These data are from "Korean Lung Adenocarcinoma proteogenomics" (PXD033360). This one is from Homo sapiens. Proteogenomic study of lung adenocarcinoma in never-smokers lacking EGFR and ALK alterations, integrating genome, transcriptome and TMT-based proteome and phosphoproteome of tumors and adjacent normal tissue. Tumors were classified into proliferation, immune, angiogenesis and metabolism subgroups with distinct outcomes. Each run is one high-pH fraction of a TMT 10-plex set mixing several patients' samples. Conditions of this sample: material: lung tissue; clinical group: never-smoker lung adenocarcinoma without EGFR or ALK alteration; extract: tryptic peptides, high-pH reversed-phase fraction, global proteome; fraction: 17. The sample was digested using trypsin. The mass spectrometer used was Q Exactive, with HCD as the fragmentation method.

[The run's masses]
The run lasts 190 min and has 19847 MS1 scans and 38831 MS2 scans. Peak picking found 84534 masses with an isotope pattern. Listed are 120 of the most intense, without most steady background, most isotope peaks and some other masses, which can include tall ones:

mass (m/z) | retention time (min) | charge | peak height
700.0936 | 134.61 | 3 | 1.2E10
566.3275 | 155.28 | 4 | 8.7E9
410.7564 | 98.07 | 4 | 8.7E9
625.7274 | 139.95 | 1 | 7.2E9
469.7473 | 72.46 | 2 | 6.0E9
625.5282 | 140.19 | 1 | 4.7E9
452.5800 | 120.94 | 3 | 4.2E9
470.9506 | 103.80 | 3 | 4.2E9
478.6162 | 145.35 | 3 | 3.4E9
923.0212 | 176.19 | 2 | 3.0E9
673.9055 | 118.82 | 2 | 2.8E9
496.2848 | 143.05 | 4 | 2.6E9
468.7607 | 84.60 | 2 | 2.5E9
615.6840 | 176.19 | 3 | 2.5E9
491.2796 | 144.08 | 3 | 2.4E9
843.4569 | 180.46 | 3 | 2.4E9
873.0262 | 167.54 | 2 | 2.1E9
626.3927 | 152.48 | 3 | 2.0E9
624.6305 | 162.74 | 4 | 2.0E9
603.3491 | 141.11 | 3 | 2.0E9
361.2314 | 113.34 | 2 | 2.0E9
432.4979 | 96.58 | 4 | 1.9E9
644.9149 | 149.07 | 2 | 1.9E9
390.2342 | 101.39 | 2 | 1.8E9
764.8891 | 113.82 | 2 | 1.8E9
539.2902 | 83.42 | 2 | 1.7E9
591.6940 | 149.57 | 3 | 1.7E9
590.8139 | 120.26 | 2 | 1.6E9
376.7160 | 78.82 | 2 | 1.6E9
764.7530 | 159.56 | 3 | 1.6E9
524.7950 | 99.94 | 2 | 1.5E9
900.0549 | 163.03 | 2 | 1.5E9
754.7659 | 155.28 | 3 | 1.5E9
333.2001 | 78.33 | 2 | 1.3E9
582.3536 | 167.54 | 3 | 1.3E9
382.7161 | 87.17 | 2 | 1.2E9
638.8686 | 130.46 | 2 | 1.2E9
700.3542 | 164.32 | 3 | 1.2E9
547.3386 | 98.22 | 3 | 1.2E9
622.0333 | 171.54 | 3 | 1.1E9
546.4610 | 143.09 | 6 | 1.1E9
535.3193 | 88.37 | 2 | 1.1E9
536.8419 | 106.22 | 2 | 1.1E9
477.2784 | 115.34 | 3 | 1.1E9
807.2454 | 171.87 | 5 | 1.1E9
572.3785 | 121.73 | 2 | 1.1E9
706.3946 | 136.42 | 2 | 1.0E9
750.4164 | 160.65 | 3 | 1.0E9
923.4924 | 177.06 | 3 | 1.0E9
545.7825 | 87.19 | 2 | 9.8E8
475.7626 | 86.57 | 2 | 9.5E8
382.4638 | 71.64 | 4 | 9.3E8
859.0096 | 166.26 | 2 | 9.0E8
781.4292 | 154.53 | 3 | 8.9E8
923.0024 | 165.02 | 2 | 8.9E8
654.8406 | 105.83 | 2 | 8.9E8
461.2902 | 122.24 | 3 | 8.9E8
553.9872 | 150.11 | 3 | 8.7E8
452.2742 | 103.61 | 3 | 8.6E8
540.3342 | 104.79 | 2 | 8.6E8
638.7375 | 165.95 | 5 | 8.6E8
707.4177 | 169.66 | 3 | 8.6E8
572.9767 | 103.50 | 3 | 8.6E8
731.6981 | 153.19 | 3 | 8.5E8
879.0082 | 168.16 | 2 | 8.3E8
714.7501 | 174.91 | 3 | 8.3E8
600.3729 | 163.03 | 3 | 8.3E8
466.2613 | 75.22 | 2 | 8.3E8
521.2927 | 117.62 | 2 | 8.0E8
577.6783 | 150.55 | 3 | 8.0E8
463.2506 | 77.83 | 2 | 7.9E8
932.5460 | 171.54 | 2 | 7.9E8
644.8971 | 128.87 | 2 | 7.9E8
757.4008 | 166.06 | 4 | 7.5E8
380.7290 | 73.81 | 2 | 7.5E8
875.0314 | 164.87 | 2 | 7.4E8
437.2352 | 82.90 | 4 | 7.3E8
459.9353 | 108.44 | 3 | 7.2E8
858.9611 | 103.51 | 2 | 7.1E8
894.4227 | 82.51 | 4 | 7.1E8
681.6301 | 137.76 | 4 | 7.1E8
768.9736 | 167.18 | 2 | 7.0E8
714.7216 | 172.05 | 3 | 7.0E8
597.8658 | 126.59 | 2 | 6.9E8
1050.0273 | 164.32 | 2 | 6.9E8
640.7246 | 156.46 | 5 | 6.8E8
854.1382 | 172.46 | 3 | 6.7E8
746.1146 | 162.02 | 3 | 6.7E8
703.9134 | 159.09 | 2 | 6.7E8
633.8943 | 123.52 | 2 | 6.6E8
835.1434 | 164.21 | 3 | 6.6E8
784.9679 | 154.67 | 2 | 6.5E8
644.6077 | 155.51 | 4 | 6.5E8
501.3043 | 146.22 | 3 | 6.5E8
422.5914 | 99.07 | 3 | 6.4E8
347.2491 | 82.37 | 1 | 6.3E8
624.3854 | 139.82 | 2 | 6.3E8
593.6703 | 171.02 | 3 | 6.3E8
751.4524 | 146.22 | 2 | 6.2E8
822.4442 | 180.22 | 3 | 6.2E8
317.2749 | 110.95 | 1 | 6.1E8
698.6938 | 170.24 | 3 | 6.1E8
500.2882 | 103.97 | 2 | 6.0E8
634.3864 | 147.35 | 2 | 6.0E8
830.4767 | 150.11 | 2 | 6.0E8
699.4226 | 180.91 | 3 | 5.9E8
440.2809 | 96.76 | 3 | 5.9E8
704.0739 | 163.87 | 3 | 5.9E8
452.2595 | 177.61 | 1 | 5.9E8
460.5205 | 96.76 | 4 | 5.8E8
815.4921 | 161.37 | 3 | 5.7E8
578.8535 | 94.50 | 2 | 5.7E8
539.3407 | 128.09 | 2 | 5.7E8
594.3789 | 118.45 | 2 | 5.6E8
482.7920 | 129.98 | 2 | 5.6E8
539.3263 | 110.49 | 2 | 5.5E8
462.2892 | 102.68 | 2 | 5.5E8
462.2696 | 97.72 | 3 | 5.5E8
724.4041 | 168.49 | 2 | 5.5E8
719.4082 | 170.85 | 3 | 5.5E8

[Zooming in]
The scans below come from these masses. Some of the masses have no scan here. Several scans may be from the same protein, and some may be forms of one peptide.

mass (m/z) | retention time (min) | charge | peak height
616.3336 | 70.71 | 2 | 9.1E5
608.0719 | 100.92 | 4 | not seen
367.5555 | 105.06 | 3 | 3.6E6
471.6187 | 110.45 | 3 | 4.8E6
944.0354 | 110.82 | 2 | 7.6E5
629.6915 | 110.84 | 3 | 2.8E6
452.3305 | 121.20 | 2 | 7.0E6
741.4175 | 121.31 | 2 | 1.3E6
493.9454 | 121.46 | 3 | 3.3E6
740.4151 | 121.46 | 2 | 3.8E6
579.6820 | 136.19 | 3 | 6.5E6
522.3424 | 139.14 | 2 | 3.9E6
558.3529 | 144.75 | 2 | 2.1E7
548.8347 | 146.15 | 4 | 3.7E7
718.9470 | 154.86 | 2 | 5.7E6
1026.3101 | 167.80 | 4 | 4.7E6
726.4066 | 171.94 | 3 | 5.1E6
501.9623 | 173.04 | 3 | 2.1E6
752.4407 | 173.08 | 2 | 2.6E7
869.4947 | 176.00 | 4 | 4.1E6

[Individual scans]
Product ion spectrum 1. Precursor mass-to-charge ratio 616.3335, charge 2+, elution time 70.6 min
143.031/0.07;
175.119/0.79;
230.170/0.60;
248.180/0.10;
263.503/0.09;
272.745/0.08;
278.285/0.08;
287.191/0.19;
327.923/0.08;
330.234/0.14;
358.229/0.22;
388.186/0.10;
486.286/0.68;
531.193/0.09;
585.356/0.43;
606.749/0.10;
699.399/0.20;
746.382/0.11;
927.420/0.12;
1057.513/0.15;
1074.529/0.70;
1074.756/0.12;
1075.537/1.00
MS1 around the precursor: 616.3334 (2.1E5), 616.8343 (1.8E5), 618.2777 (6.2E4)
What it could be:
* (tmt)-GAQVNQTER 99%
Protein: Breast cancer anti-estrogen resistance protein 3 (BCAR3, O75815)
Peaks accounted for: 175.119 -> y1; 230.170 -> intact tag; 287.191 -> b1; 330.234 -> a2; 358.229 -> b2; 388.186 -> y3-NH3; 486.286 -> b3; 585.356 -> b4; 699.399 -> b5; 746.382 -> y6

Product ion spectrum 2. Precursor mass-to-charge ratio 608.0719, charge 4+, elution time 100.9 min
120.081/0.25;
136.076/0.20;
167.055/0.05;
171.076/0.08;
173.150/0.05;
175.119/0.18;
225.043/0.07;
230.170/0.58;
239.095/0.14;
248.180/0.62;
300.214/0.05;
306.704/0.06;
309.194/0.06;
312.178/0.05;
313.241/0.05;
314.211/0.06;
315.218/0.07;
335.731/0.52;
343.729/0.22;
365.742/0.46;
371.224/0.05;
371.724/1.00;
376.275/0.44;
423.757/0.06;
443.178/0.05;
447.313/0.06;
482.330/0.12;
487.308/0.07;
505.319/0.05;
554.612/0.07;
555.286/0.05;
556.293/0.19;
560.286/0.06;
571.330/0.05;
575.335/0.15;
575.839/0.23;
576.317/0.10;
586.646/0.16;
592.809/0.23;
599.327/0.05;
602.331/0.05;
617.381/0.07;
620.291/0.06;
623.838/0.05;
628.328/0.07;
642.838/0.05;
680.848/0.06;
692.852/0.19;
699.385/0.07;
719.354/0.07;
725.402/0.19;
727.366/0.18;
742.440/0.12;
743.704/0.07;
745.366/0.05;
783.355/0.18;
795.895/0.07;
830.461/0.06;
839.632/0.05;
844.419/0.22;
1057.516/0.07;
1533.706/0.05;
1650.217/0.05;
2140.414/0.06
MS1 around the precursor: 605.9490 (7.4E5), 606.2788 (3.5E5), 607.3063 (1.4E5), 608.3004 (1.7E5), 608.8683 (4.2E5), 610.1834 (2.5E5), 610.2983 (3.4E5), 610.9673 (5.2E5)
What it could be:
* (tmt)-RIQDPTEDAEAEDTPRK(tmt) 99%
Protein: Histone-lysine N-methyltransferase NSD2 (NSD2, O96028)
Peaks accounted for: 230.170 -> intact tag; 306.704 -> y3-NH3²⁺; 314.211 -> b3²⁺; 315.218 -> y3²⁺; 365.742 -> y4²⁺; 371.724 -> b4²⁺; 376.275 -> y1; 443.178 -> int(DPTE); 482.330 -> b2-NH3; 592.809 -> b8²⁺; 628.328 -> b9²⁺; 680.848 -> y10²⁺; 692.852 -> b10²⁺; 742.440 -> b4; 745.366 -> y11²⁺; 795.895 -> y12²⁺; 844.419 -> y13²⁺

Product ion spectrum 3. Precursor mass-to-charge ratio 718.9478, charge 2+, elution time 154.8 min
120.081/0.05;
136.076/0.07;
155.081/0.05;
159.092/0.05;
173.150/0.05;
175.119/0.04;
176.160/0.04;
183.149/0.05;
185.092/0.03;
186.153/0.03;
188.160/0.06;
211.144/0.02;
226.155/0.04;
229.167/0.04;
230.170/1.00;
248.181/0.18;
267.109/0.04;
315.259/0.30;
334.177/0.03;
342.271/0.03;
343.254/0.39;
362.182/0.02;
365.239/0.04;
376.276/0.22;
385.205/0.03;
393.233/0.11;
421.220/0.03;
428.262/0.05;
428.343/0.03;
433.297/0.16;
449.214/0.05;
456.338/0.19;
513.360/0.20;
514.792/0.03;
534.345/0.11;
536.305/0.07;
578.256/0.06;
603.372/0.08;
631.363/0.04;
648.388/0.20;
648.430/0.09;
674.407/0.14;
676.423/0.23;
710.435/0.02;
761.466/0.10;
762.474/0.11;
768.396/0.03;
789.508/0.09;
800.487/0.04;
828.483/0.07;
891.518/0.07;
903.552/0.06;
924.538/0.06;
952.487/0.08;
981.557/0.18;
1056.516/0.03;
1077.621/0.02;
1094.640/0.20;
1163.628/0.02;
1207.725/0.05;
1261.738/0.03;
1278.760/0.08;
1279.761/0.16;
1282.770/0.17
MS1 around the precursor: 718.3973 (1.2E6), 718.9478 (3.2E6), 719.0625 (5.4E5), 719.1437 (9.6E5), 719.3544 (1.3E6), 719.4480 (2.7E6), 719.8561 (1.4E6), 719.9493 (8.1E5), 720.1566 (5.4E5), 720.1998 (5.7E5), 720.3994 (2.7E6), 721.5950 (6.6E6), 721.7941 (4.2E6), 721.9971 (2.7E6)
What it could be:
* (tmt)-ILGYINTGK(tmt) 99%
Protein: Aldehyde dehydrogenase, mitochondrial (ALDH2, P05091)
Peaks accounted for: 136.076 -> Y immonium; 230.170 -> intact tag; 315.259 -> a1; 334.177 -> int(LGY); 343.254 -> b1; 376.276 -> y1; 428.343 -> a2; 433.297 -> y2; 456.338 -> b2; 513.360 -> b3; 534.345 -> y3; 631.363 -> y4-NH3; 648.388 -> y4; 648.430 -> a4; 676.423 -> b4; 710.435 -> precursor-NH3²⁺; 761.466 -> y5; 789.508 -> b5; 903.552 -> b6; 924.538 -> y6; 981.557 -> y7; 1077.621 -> y8-NH3; 1094.640 -> y8

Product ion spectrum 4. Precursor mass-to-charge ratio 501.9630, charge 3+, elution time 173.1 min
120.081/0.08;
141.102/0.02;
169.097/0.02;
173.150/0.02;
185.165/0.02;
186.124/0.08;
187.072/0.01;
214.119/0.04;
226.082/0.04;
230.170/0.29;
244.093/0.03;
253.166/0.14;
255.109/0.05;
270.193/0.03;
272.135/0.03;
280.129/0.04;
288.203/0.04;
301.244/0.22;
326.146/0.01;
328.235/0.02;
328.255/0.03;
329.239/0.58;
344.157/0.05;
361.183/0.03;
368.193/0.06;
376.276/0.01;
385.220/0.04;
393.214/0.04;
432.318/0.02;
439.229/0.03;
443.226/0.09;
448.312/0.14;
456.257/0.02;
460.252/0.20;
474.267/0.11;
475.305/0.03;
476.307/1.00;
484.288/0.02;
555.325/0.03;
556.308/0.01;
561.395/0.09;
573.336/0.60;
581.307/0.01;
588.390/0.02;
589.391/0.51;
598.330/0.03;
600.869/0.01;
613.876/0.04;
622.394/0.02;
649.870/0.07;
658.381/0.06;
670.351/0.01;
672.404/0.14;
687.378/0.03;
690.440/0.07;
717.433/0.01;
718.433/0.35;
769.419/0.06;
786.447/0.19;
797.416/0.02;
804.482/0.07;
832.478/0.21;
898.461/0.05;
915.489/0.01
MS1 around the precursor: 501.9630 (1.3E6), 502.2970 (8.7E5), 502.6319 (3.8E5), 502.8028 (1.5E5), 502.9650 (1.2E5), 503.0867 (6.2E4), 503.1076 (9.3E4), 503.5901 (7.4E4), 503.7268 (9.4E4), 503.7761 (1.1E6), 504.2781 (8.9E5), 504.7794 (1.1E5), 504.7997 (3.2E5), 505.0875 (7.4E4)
What it could be:
* (tmt)-VFLENVIRDAV 99%
Protein: Histone H4 (H4C1, P62805)
Peaks accounted for: 120.081 -> F immonium; 186.124 -> int(NV-CO); 187.072 -> int(DA); 214.119 -> int(NV); 226.082 -> int(EN-H2O); 230.170 -> intact tag; 244.093 -> int(EN); 270.193 -> int(IR); 272.135 -> int(RD); 301.244 -> a1; 329.239 -> b1; 385.220 -> int(IRD); 443.226 -> y4-NH3; 448.312 -> a2; 456.257 -> int(IRDA); 460.252 -> y4; 476.307 -> b2; 484.288 -> int(VIRD); 555.325 -> y5-H2O; 556.308 -> y5-NH3; 561.395 -> a3; 573.336 -> y5; 589.391 -> b3; 600.869 -> b8²⁺; 649.870 -> b9-NH3²⁺; 658.381 -> b9²⁺; 672.404 -> y6; 690.440 -> a4; 718.433 -> b4; 769.419 -> y7-NH3; 786.447 -> y7; 804.482 -> a5; 832.478 -> b5; 898.461 -> y8-NH3; 915.489 -> y8

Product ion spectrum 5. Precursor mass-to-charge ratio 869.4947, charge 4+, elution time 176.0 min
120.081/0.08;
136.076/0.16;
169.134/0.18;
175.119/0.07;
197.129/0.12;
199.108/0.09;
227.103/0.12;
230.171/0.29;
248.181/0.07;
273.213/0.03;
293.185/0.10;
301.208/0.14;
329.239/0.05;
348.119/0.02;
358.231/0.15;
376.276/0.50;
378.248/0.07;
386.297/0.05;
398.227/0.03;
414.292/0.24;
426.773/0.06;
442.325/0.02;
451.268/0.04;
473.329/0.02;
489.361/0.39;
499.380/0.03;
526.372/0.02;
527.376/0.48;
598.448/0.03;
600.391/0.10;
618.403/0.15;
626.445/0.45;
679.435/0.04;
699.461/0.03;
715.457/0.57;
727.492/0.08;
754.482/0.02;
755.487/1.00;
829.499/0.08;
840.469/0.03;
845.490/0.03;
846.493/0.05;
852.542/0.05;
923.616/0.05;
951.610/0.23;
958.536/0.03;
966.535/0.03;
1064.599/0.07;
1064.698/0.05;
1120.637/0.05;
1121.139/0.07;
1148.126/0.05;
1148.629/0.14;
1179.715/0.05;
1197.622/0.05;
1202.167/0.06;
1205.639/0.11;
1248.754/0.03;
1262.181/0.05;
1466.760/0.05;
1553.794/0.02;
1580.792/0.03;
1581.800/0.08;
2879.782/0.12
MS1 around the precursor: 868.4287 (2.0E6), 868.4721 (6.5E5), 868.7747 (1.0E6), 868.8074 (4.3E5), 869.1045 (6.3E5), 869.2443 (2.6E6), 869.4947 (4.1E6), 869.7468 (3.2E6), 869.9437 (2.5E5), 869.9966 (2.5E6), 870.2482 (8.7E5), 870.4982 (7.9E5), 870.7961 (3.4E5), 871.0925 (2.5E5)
What it could be:
* (tmt)-ALLVEPVIN(deam)SYLLAERDLYLENPEIK(tmt) with an M+1 precursor 90%
Protein: Protein-glutamine gamma-glutamyltransferase 2 (TGM2, P21980)
Peaks accounted for: 136.076 -> Y immonium; 169.134 -> int(PV-CO); 197.129 -> int(PV); 199.108 -> int(EP-CO); 227.103 -> int(EP); 230.171 -> intact tag; 273.213 -> a1; 301.208 -> b1; 358.231 -> y4²⁺; 376.276 -> y1; 386.297 -> a2; 414.292 -> b2; 489.361 -> y2; 499.380 -> a3; 527.376 -> b3; 598.448 -> a4; 600.391 -> y3-H2O; 618.403 -> y3; 626.445 -> b4; 715.457 -> y4; 727.492 -> a5; 755.487 -> b5; 829.499 -> y5; 852.542 -> b6; 923.616 -> a7; 951.610 -> b7; 958.536 -> y6; 966.535 -> y14²⁺; 1064.698 -> b8; 1120.637 -> b18²⁺; 1121.139 -> b18²⁺+i; 1148.126 -> y17²⁺; 1148.629 -> y17²⁺+i; 1179.715 -> b9; 1202.167 -> b19²⁺; 1205.639 -> y18²⁺; 1262.181 -> y19²⁺

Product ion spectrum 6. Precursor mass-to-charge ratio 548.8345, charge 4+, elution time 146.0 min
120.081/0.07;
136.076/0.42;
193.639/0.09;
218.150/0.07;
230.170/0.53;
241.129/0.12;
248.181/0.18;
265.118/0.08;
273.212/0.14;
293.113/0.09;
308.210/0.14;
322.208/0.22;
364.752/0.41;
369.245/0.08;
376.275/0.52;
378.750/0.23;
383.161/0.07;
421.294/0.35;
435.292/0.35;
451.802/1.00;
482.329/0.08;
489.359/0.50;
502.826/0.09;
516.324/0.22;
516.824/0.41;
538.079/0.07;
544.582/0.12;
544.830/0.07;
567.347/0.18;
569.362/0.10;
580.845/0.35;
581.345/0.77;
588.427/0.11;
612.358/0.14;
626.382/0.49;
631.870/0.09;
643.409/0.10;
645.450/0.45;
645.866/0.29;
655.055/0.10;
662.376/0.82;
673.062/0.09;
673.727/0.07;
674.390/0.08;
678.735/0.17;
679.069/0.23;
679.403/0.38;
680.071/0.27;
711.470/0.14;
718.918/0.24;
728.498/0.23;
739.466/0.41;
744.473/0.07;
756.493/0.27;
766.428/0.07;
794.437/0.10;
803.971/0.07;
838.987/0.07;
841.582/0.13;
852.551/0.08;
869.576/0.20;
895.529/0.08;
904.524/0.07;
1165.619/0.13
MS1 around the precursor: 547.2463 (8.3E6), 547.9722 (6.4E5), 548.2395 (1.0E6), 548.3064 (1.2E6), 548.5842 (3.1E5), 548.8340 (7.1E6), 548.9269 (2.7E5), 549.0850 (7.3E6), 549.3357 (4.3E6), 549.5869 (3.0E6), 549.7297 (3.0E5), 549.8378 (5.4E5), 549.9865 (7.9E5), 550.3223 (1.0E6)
What it could be:
* (tmt)-RISGLIYEETRGVLK(tmt) 99%
Protein: Histone H4 (H4C1, P62805)
Peaks accounted for: 136.076 -> Y immonium; 193.639 -> b1²⁺; 230.170 -> intact tag; 265.118 -> int(YE-CO); 293.113 -> int(YE); 322.208 -> b4²⁺; 376.275 -> y1; 378.750 -> b5²⁺; 435.292 -> b6²⁺; 451.802 -> y6²⁺; 482.329 -> b2-NH3; 489.359 -> y2; 516.324 -> y7²⁺; 516.824 -> b7²⁺; 544.582 -> precursor-NH3⁴⁺; 544.830 -> precursor-NH3⁴⁺+i; 569.362 -> b3-NH3; 580.845 -> y8²⁺; 581.345 -> b8²⁺; 588.427 -> y3; 626.382 -> b4-NH3; 643.409 -> b4; 645.450 -> y4; 645.866 -> b9²⁺; 662.376 -> y9²⁺; 718.918 -> y10²⁺; 728.498 -> a5; 739.466 -> b5-NH3; 756.493 -> b5; 794.437 -> b12-NH3²⁺; 803.971 -> y12²⁺; 841.582 -> a6; 852.551 -> b6-NH3; 869.576 -> b6

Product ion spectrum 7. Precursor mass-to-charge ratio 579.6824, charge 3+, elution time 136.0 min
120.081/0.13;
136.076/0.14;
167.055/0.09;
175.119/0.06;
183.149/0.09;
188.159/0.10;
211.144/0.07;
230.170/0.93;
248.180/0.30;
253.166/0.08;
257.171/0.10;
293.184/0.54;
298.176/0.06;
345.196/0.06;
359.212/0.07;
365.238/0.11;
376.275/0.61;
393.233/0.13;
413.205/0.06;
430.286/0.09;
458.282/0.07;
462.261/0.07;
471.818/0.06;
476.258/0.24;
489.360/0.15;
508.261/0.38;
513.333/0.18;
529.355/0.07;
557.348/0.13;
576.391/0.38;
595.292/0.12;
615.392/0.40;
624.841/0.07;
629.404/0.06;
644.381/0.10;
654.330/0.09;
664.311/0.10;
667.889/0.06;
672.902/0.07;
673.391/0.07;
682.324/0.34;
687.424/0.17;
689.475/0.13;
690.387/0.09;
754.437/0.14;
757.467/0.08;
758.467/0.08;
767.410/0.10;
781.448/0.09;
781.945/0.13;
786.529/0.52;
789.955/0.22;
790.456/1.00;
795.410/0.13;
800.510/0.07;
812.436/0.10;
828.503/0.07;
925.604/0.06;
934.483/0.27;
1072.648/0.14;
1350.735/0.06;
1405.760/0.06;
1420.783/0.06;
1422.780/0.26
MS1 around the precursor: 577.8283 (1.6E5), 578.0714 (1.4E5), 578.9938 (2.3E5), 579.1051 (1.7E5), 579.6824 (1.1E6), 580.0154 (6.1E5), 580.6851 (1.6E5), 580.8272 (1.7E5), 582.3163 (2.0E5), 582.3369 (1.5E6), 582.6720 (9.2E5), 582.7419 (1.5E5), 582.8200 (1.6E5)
What it could be:
* (tmt)-YDSSLRPLSIK(tmt) 99%
Protein: Carbonic anhydrase 13 (CA13, Q8N1Q1)
Peaks accounted for: 136.076 -> Y immonium; 230.170 -> intact tag; 298.176 -> int(PLS); 365.238 -> a1; 376.275 -> y1; 393.233 -> b1; 471.818 -> y6²⁺; 476.258 -> b6²⁺; 489.360 -> y2; 508.261 -> b2; 576.391 -> y3; 595.292 -> b3; 615.392 -> y9²⁺; 624.841 -> b9²⁺; 654.330 -> a4; 664.311 -> b4-H2O; 672.902 -> y10²⁺; 682.324 -> b4; 689.475 -> y4; 767.410 -> a5; 786.529 -> y5; 795.410 -> b5; 925.604 -> y6-NH3; 934.483 -> b6-NH3

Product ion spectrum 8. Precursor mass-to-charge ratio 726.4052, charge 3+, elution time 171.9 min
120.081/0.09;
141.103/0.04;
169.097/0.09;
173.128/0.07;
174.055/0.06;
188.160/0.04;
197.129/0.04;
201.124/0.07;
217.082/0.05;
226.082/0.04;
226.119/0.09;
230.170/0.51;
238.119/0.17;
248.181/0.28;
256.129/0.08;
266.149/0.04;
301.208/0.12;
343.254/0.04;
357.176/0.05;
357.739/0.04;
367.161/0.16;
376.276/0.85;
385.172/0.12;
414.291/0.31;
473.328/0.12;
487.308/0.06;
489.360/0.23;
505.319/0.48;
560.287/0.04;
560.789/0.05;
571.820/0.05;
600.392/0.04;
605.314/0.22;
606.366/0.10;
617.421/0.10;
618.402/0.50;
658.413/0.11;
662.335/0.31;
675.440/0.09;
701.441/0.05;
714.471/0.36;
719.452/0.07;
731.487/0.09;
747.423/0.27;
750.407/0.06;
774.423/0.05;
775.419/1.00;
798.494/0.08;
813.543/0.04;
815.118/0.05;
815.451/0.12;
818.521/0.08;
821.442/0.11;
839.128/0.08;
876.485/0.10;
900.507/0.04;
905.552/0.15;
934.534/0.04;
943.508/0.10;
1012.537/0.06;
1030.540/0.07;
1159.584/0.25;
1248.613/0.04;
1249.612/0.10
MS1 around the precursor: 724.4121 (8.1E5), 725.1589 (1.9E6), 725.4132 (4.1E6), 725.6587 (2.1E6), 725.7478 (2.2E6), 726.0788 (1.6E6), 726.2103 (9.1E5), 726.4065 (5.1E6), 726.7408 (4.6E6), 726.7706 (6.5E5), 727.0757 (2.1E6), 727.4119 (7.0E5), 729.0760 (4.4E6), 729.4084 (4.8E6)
What it could be: unassigned

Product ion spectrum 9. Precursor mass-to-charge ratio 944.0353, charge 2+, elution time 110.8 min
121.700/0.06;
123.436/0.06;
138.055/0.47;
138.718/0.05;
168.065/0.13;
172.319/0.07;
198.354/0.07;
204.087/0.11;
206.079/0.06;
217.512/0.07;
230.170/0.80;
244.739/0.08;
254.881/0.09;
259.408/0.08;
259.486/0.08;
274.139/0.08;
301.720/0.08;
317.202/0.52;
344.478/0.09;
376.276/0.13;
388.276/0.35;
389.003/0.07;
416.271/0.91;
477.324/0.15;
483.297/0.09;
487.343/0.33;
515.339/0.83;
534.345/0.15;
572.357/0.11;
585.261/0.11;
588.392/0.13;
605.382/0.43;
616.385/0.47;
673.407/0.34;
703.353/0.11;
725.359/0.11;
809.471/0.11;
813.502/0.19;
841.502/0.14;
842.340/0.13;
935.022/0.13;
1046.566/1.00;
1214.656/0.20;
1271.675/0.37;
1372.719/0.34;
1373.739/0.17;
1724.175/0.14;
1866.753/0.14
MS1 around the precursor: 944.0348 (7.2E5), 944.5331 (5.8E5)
What it could be:
* (tmt)-SVVTGPAPSQEAGTK(tmt) 99%
Protein: Protein-glutamine gamma-glutamyltransferase 2 (TGM2, P21980)
Peaks accounted for: 230.170 -> intact tag; 317.202 -> b1; 376.276 -> y1; 388.276 -> a2; 416.271 -> b2; 477.324 -> y2; 487.343 -> a3; 515.339 -> b3; 534.345 -> y3; 588.392 -> a4; 605.382 -> y4; 616.385 -> b4; 673.407 -> b5; 813.502 -> a7; 841.502 -> b7; 935.022 -> precursor-H2O²⁺; 1046.566 -> y8; 1214.656 -> y10; 1271.675 -> y11; 1372.719 -> y12

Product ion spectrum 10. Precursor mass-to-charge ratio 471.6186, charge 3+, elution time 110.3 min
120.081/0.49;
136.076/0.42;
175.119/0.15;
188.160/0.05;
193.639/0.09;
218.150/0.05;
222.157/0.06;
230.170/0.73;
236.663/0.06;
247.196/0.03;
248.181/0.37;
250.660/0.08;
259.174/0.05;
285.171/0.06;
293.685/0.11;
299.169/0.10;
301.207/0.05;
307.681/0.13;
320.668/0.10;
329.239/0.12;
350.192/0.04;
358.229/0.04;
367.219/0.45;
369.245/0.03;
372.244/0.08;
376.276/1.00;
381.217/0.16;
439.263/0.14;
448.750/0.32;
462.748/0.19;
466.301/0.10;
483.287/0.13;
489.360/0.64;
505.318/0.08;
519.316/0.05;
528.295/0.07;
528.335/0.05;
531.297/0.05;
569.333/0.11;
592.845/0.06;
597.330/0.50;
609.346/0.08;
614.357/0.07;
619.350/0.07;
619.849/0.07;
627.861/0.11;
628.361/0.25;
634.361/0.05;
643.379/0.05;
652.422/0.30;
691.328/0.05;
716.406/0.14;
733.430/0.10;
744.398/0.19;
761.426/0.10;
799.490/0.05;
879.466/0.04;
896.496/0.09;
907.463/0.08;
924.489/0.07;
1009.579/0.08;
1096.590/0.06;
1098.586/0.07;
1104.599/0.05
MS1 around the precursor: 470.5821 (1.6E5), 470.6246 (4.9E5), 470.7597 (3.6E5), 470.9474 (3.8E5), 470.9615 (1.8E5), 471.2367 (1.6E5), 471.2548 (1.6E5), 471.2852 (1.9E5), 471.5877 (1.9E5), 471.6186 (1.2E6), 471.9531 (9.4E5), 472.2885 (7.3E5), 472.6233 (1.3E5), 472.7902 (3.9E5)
What it could be:
* (tmt)-RNNFYIK(tmt) 99%
Protein: Band 4.1-like protein 3 (EPB41L3, Q9Y2J2)
Peaks accounted for: 120.081 -> F immonium; 136.076 -> Y immonium; 193.639 -> b1²⁺; 230.170 -> intact tag; 250.660 -> b2²⁺; 299.169 -> b3-NH3²⁺; 307.681 -> b3²⁺; 376.276 -> y1; 381.217 -> b4²⁺; 462.748 -> b5²⁺; 483.287 -> b2-NH3; 489.360 -> y2; 597.330 -> b3-NH3; 614.357 -> b3; 652.422 -> y3; 733.430 -> a4; 744.398 -> b4-NH3; 761.426 -> b4; 799.490 -> y4; 896.496 -> a5; 907.463 -> b5-NH3; 924.489 -> b5

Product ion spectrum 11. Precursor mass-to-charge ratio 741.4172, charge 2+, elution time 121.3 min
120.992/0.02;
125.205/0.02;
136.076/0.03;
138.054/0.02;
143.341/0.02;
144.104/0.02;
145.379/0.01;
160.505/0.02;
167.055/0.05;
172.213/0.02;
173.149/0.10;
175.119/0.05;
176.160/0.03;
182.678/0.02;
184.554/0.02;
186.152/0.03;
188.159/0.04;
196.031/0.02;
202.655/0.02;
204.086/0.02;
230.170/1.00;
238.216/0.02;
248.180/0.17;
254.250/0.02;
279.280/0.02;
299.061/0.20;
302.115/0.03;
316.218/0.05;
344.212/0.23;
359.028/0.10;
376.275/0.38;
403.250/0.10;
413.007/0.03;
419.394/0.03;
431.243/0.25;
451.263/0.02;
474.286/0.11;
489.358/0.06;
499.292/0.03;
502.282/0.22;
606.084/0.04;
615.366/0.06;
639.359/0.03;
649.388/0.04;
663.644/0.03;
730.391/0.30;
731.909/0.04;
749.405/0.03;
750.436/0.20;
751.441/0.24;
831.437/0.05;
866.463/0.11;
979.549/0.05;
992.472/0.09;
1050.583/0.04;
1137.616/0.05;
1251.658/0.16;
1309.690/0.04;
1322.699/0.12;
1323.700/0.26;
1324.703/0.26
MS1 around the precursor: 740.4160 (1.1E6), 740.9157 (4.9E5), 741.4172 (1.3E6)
What it could be:
* (tmt)-NSALDTC(cam)IK(tmt) with an M+2 precursor 99%
Protein: Plasmalemma vesicle-associated protein (PLVAP, Q9BX97)
Peaks accounted for: 230.170 -> intact tag; 316.218 -> a1; 344.212 -> b1; 376.275 -> y1; 403.250 -> a2; 431.243 -> b2; 474.286 -> a3; 489.358 -> y2; 502.282 -> b3; 615.366 -> b4; 649.388 -> y3; 730.391 -> b5; 750.436 -> y4; 751.441 -> y4+i; 831.437 -> b6

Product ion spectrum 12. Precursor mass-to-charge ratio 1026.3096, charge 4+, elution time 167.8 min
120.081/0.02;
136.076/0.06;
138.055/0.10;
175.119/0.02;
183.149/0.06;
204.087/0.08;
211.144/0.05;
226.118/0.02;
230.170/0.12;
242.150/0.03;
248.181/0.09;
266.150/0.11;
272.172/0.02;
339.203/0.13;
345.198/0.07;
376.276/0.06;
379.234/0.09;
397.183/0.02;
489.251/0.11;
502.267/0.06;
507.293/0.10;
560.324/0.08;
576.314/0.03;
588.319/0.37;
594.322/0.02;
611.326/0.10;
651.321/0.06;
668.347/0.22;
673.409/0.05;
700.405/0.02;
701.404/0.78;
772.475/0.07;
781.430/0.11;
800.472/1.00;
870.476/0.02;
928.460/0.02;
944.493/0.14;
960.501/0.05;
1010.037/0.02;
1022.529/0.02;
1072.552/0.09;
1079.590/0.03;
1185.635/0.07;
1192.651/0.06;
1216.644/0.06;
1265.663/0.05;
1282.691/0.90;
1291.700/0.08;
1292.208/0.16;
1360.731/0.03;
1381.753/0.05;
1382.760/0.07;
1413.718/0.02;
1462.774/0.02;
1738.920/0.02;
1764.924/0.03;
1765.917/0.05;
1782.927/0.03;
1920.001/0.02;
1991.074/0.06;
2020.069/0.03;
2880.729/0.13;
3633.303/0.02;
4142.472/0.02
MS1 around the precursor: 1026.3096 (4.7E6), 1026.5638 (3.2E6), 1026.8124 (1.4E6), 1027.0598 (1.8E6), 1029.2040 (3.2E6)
What it could be:
* (tmt)-DGSVLVPPALQSYLGTDRITAPTHVPLQYIGPNQPR with an M+2 precursor 98%
Protein: Serine--tRNA ligase, mitochondrial (SARS2, Q9NP81)
Peaks accounted for: 136.076 -> Y immonium; 175.119 -> y1; 183.149 -> int(PL-CO); 211.144 -> int(PL); 226.118 -> int(QP); 230.170 -> intact tag; 242.150 -> int(LQ); 266.150 -> int(PPA); 272.172 -> y2; 339.203 -> int(PLQ); 345.198 -> b1; 379.234 -> int(PPAL); 397.183 -> int(GPNQ); 489.251 -> b3; 502.267 -> int(PLQY); 507.293 -> int(PPALQ); 560.324 -> a4; 588.319 -> b4; 594.322 -> int(PPALQS); 611.326 -> y5; 651.321 -> y6-NH3; 668.347 -> y6; 673.409 -> a5; 701.404 -> b5; 772.475 -> a6; 781.430 -> y7; 800.472 -> b6; 944.493 -> y8; 1072.552 -> y9; 1079.590 -> y19²⁺; 1185.635 -> y10; 1192.651 -> b21²⁺; 1265.663 -> y11-NH3; 1282.691 -> y11; 1291.700 -> b23²⁺; 1292.208 -> b23²⁺+i; 1381.753 -> y12; 1382.760 -> y12+i

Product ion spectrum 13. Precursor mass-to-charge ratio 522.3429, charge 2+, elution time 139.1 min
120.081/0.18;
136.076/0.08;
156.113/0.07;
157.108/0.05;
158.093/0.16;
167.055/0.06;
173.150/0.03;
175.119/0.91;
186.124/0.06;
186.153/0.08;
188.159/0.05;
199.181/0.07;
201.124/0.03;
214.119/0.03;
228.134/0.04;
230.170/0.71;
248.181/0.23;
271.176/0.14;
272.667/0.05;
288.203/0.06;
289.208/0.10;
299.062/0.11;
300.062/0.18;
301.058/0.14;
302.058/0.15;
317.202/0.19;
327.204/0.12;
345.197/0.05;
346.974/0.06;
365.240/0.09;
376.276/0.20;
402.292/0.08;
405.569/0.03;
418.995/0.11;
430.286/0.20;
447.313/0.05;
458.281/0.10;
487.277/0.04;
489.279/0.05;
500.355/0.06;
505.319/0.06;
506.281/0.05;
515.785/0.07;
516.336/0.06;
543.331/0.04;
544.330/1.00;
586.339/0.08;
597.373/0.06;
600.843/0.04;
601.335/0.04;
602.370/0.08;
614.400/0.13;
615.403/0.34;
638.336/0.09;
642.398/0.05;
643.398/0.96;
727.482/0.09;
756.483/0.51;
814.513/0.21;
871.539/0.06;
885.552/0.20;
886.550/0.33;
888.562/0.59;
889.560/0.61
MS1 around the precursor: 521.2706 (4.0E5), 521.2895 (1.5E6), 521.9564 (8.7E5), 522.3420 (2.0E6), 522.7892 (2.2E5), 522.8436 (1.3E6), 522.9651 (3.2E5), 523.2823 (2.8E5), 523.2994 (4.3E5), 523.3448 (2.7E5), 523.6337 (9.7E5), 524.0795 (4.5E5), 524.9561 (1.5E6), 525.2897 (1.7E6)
What it could be:
* (tmt)-SINVLIR 98%
Protein: Multimerin-1 (MMRN1, Q13201)
Peaks accounted for: 157.108 -> y1-H2O; 158.093 -> y1-NH3; 175.119 -> y1; 186.124 -> int(NV-CO); 214.119 -> int(NV); 228.134 -> int(IN); 230.170 -> intact tag; 271.176 -> y2-NH3; 288.203 -> y2; 289.208 -> a1; 317.202 -> b1; 327.204 -> int(INV); 402.292 -> a2; 430.286 -> b2; 500.355 -> y4; 516.336 -> a3; 544.330 -> b3; 597.373 -> y5-NH3; 614.400 -> y5; 615.403 -> a4; 643.398 -> b4; 727.482 -> y6; 756.483 -> b5

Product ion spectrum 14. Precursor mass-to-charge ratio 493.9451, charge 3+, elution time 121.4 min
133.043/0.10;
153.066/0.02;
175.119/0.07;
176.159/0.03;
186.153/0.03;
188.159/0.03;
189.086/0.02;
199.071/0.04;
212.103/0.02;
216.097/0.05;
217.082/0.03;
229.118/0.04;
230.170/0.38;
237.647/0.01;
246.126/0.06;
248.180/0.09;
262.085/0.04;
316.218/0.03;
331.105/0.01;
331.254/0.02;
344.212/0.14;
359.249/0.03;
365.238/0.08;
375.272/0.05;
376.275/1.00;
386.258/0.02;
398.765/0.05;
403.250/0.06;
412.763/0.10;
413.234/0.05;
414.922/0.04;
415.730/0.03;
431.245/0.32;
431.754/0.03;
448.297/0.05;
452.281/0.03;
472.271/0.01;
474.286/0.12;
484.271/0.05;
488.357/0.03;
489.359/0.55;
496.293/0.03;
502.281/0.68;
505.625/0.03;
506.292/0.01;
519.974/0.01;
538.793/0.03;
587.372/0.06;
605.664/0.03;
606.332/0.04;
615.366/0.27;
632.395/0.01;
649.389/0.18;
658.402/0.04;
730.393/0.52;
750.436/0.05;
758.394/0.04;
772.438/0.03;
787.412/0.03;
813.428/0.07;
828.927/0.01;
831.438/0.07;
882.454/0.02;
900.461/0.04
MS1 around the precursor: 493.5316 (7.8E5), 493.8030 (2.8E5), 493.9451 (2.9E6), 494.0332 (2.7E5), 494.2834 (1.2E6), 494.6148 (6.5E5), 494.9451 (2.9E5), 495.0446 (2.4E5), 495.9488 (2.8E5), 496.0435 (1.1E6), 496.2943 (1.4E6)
What it could be:
* (tmt)-NSALDTC(cam)IK(tmt) 99%
Protein: Plasmalemma vesicle-associated protein (PLVAP, Q9BX97)
Peaks accounted for: 133.043 -> C(cam) immonium; 189.086 -> int(DT-CO); 199.071 -> int(DT-H2O); 217.082 -> int(DT); 229.118 -> int(LD); 230.170 -> intact tag; 262.085 -> int(TC(cam)); 316.218 -> a1; 344.212 -> b1; 359.249 -> y1-NH3; 376.275 -> y1; 403.250 -> a2; 413.234 -> b2-H2O; 431.245 -> b2; 474.286 -> a3; 484.271 -> b3-H2O; 489.359 -> y2; 502.281 -> b3; 587.372 -> a4; 615.366 -> b4; 649.389 -> y3; 730.393 -> b5; 750.436 -> y4; 813.428 -> b6-H2O; 831.438 -> b6

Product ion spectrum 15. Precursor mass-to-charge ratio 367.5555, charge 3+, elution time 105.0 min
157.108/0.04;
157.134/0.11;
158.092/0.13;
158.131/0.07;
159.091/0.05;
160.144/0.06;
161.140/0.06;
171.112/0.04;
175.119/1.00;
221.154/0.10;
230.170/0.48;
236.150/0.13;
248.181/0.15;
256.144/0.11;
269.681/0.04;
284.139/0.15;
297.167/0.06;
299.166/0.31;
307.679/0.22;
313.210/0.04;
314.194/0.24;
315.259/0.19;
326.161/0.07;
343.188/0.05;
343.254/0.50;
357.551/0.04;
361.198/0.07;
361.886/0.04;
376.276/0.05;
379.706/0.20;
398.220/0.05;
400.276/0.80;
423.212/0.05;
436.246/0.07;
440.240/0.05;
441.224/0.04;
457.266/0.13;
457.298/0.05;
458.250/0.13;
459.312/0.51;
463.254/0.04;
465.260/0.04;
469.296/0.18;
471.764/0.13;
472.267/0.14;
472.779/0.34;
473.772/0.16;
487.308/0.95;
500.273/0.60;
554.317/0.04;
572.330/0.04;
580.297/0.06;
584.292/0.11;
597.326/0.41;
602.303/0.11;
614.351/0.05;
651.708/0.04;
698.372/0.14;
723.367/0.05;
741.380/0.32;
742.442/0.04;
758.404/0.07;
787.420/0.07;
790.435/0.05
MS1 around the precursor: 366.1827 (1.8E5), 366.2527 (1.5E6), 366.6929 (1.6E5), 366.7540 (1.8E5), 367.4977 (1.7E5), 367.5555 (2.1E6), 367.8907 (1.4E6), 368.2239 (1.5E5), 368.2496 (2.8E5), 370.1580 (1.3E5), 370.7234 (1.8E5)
What it could be:
* (tmt)-LGSPWRR 80%
Protein: Aldehyde dehydrogenase, mitochondrial (ALDH2, P05091) (or a close relative), if the peptide is right
Peaks accounted for: 157.108 -> y1-H2O; 158.092 -> y1-NH3; 159.091 -> W immonium; 175.119 -> y1; 230.170 -> intact tag; 256.144 -> int(PW-CO); 284.139 -> int(PW); 299.166 -> y4-NH3²⁺; 307.679 -> y4²⁺; 313.210 -> y2-H2O; 314.194 -> y2-NH3; 315.259 -> a1; 343.188 -> int(WR); 343.254 -> b1; 379.706 -> y6²⁺; 400.276 -> b2; 440.240 -> int(PWR); 459.312 -> a3; 469.296 -> b3-H2O; 487.308 -> b3; 500.273 -> y3-NH3; 597.326 -> y4-NH3; 614.351 -> y4; 741.380 -> y6-NH3; 758.404 -> y6

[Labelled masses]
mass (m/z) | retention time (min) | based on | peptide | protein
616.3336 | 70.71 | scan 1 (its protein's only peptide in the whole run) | (tmt)-GAQVNQTER | BCAR3 (rests on one peptide)
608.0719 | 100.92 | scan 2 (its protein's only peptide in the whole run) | (tmt)-RIQDPTEDAEAEDTPRK(tmt) | NSD2 (rests on one peptide)
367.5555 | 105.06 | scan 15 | (tmt)-LGSPWRR (uncertain) | ALDH2 (or a close relative), if the peptide is right
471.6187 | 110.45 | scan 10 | (tmt)-RNNFYIK(tmt) | EPB41L3
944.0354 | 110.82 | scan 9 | (tmt)-SVVTGPAPSQEAGTK(tmt) | TGM2
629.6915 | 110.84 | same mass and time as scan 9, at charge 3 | (tmt)-SVVTGPAPSQEAGTK(tmt) | TGM2
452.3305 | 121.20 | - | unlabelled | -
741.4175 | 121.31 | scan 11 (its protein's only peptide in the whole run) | (tmt)-NSALDTC(cam)IK(tmt) with an M+2 precursor | PLVAP (rests on one peptide)
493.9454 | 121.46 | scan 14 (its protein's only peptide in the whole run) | (tmt)-NSALDTC(cam)IK(tmt) | PLVAP (rests on one peptide)
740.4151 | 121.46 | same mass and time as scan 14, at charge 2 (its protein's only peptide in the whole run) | (tmt)-NSALDTC(cam)IK(tmt) | PLVAP (rests on one peptide)
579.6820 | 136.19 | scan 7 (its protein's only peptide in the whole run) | (tmt)-YDSSLRPLSIK(tmt) | CA13 (rests on one peptide)
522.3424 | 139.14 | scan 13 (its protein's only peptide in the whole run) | (tmt)-SINVLIR | MMRN1 (rests on one peptide)
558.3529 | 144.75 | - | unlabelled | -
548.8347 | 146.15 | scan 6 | (tmt)-RISGLIYEETRGVLK(tmt) | H4C1
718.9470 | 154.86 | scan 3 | (tmt)-ILGYINTGK(tmt) | ALDH2
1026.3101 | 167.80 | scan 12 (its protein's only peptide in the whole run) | (tmt)-DGSVLVPPALQSYLGTDRITAPTHVPLQYIGPNQPR with an M+2 precursor | SARS2 (rests on one peptide)
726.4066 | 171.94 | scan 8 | unlabelled | -
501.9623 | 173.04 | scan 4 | (tmt)-VFLENVIRDAV | H4C1
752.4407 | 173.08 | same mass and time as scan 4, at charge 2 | (tmt)-VFLENVIRDAV | H4C1
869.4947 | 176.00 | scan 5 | (tmt)-ALLVEPVIN(deam)SYLLAERDLYLENPEIK(tmt) with an M+1 precursor | TGM2

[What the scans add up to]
- Scans 4 and 6: 2 peptides of Histone H4 (H4C1, P62805). These scans cover residues 46-71 of its 103 residues.
- Scans 5 and 9: 2 peptides of Protein-glutamine gamma-glutamyltransferase 2 (TGM2, P21980). These scans cover residues 60-74 and 565-590 of its 687 residues.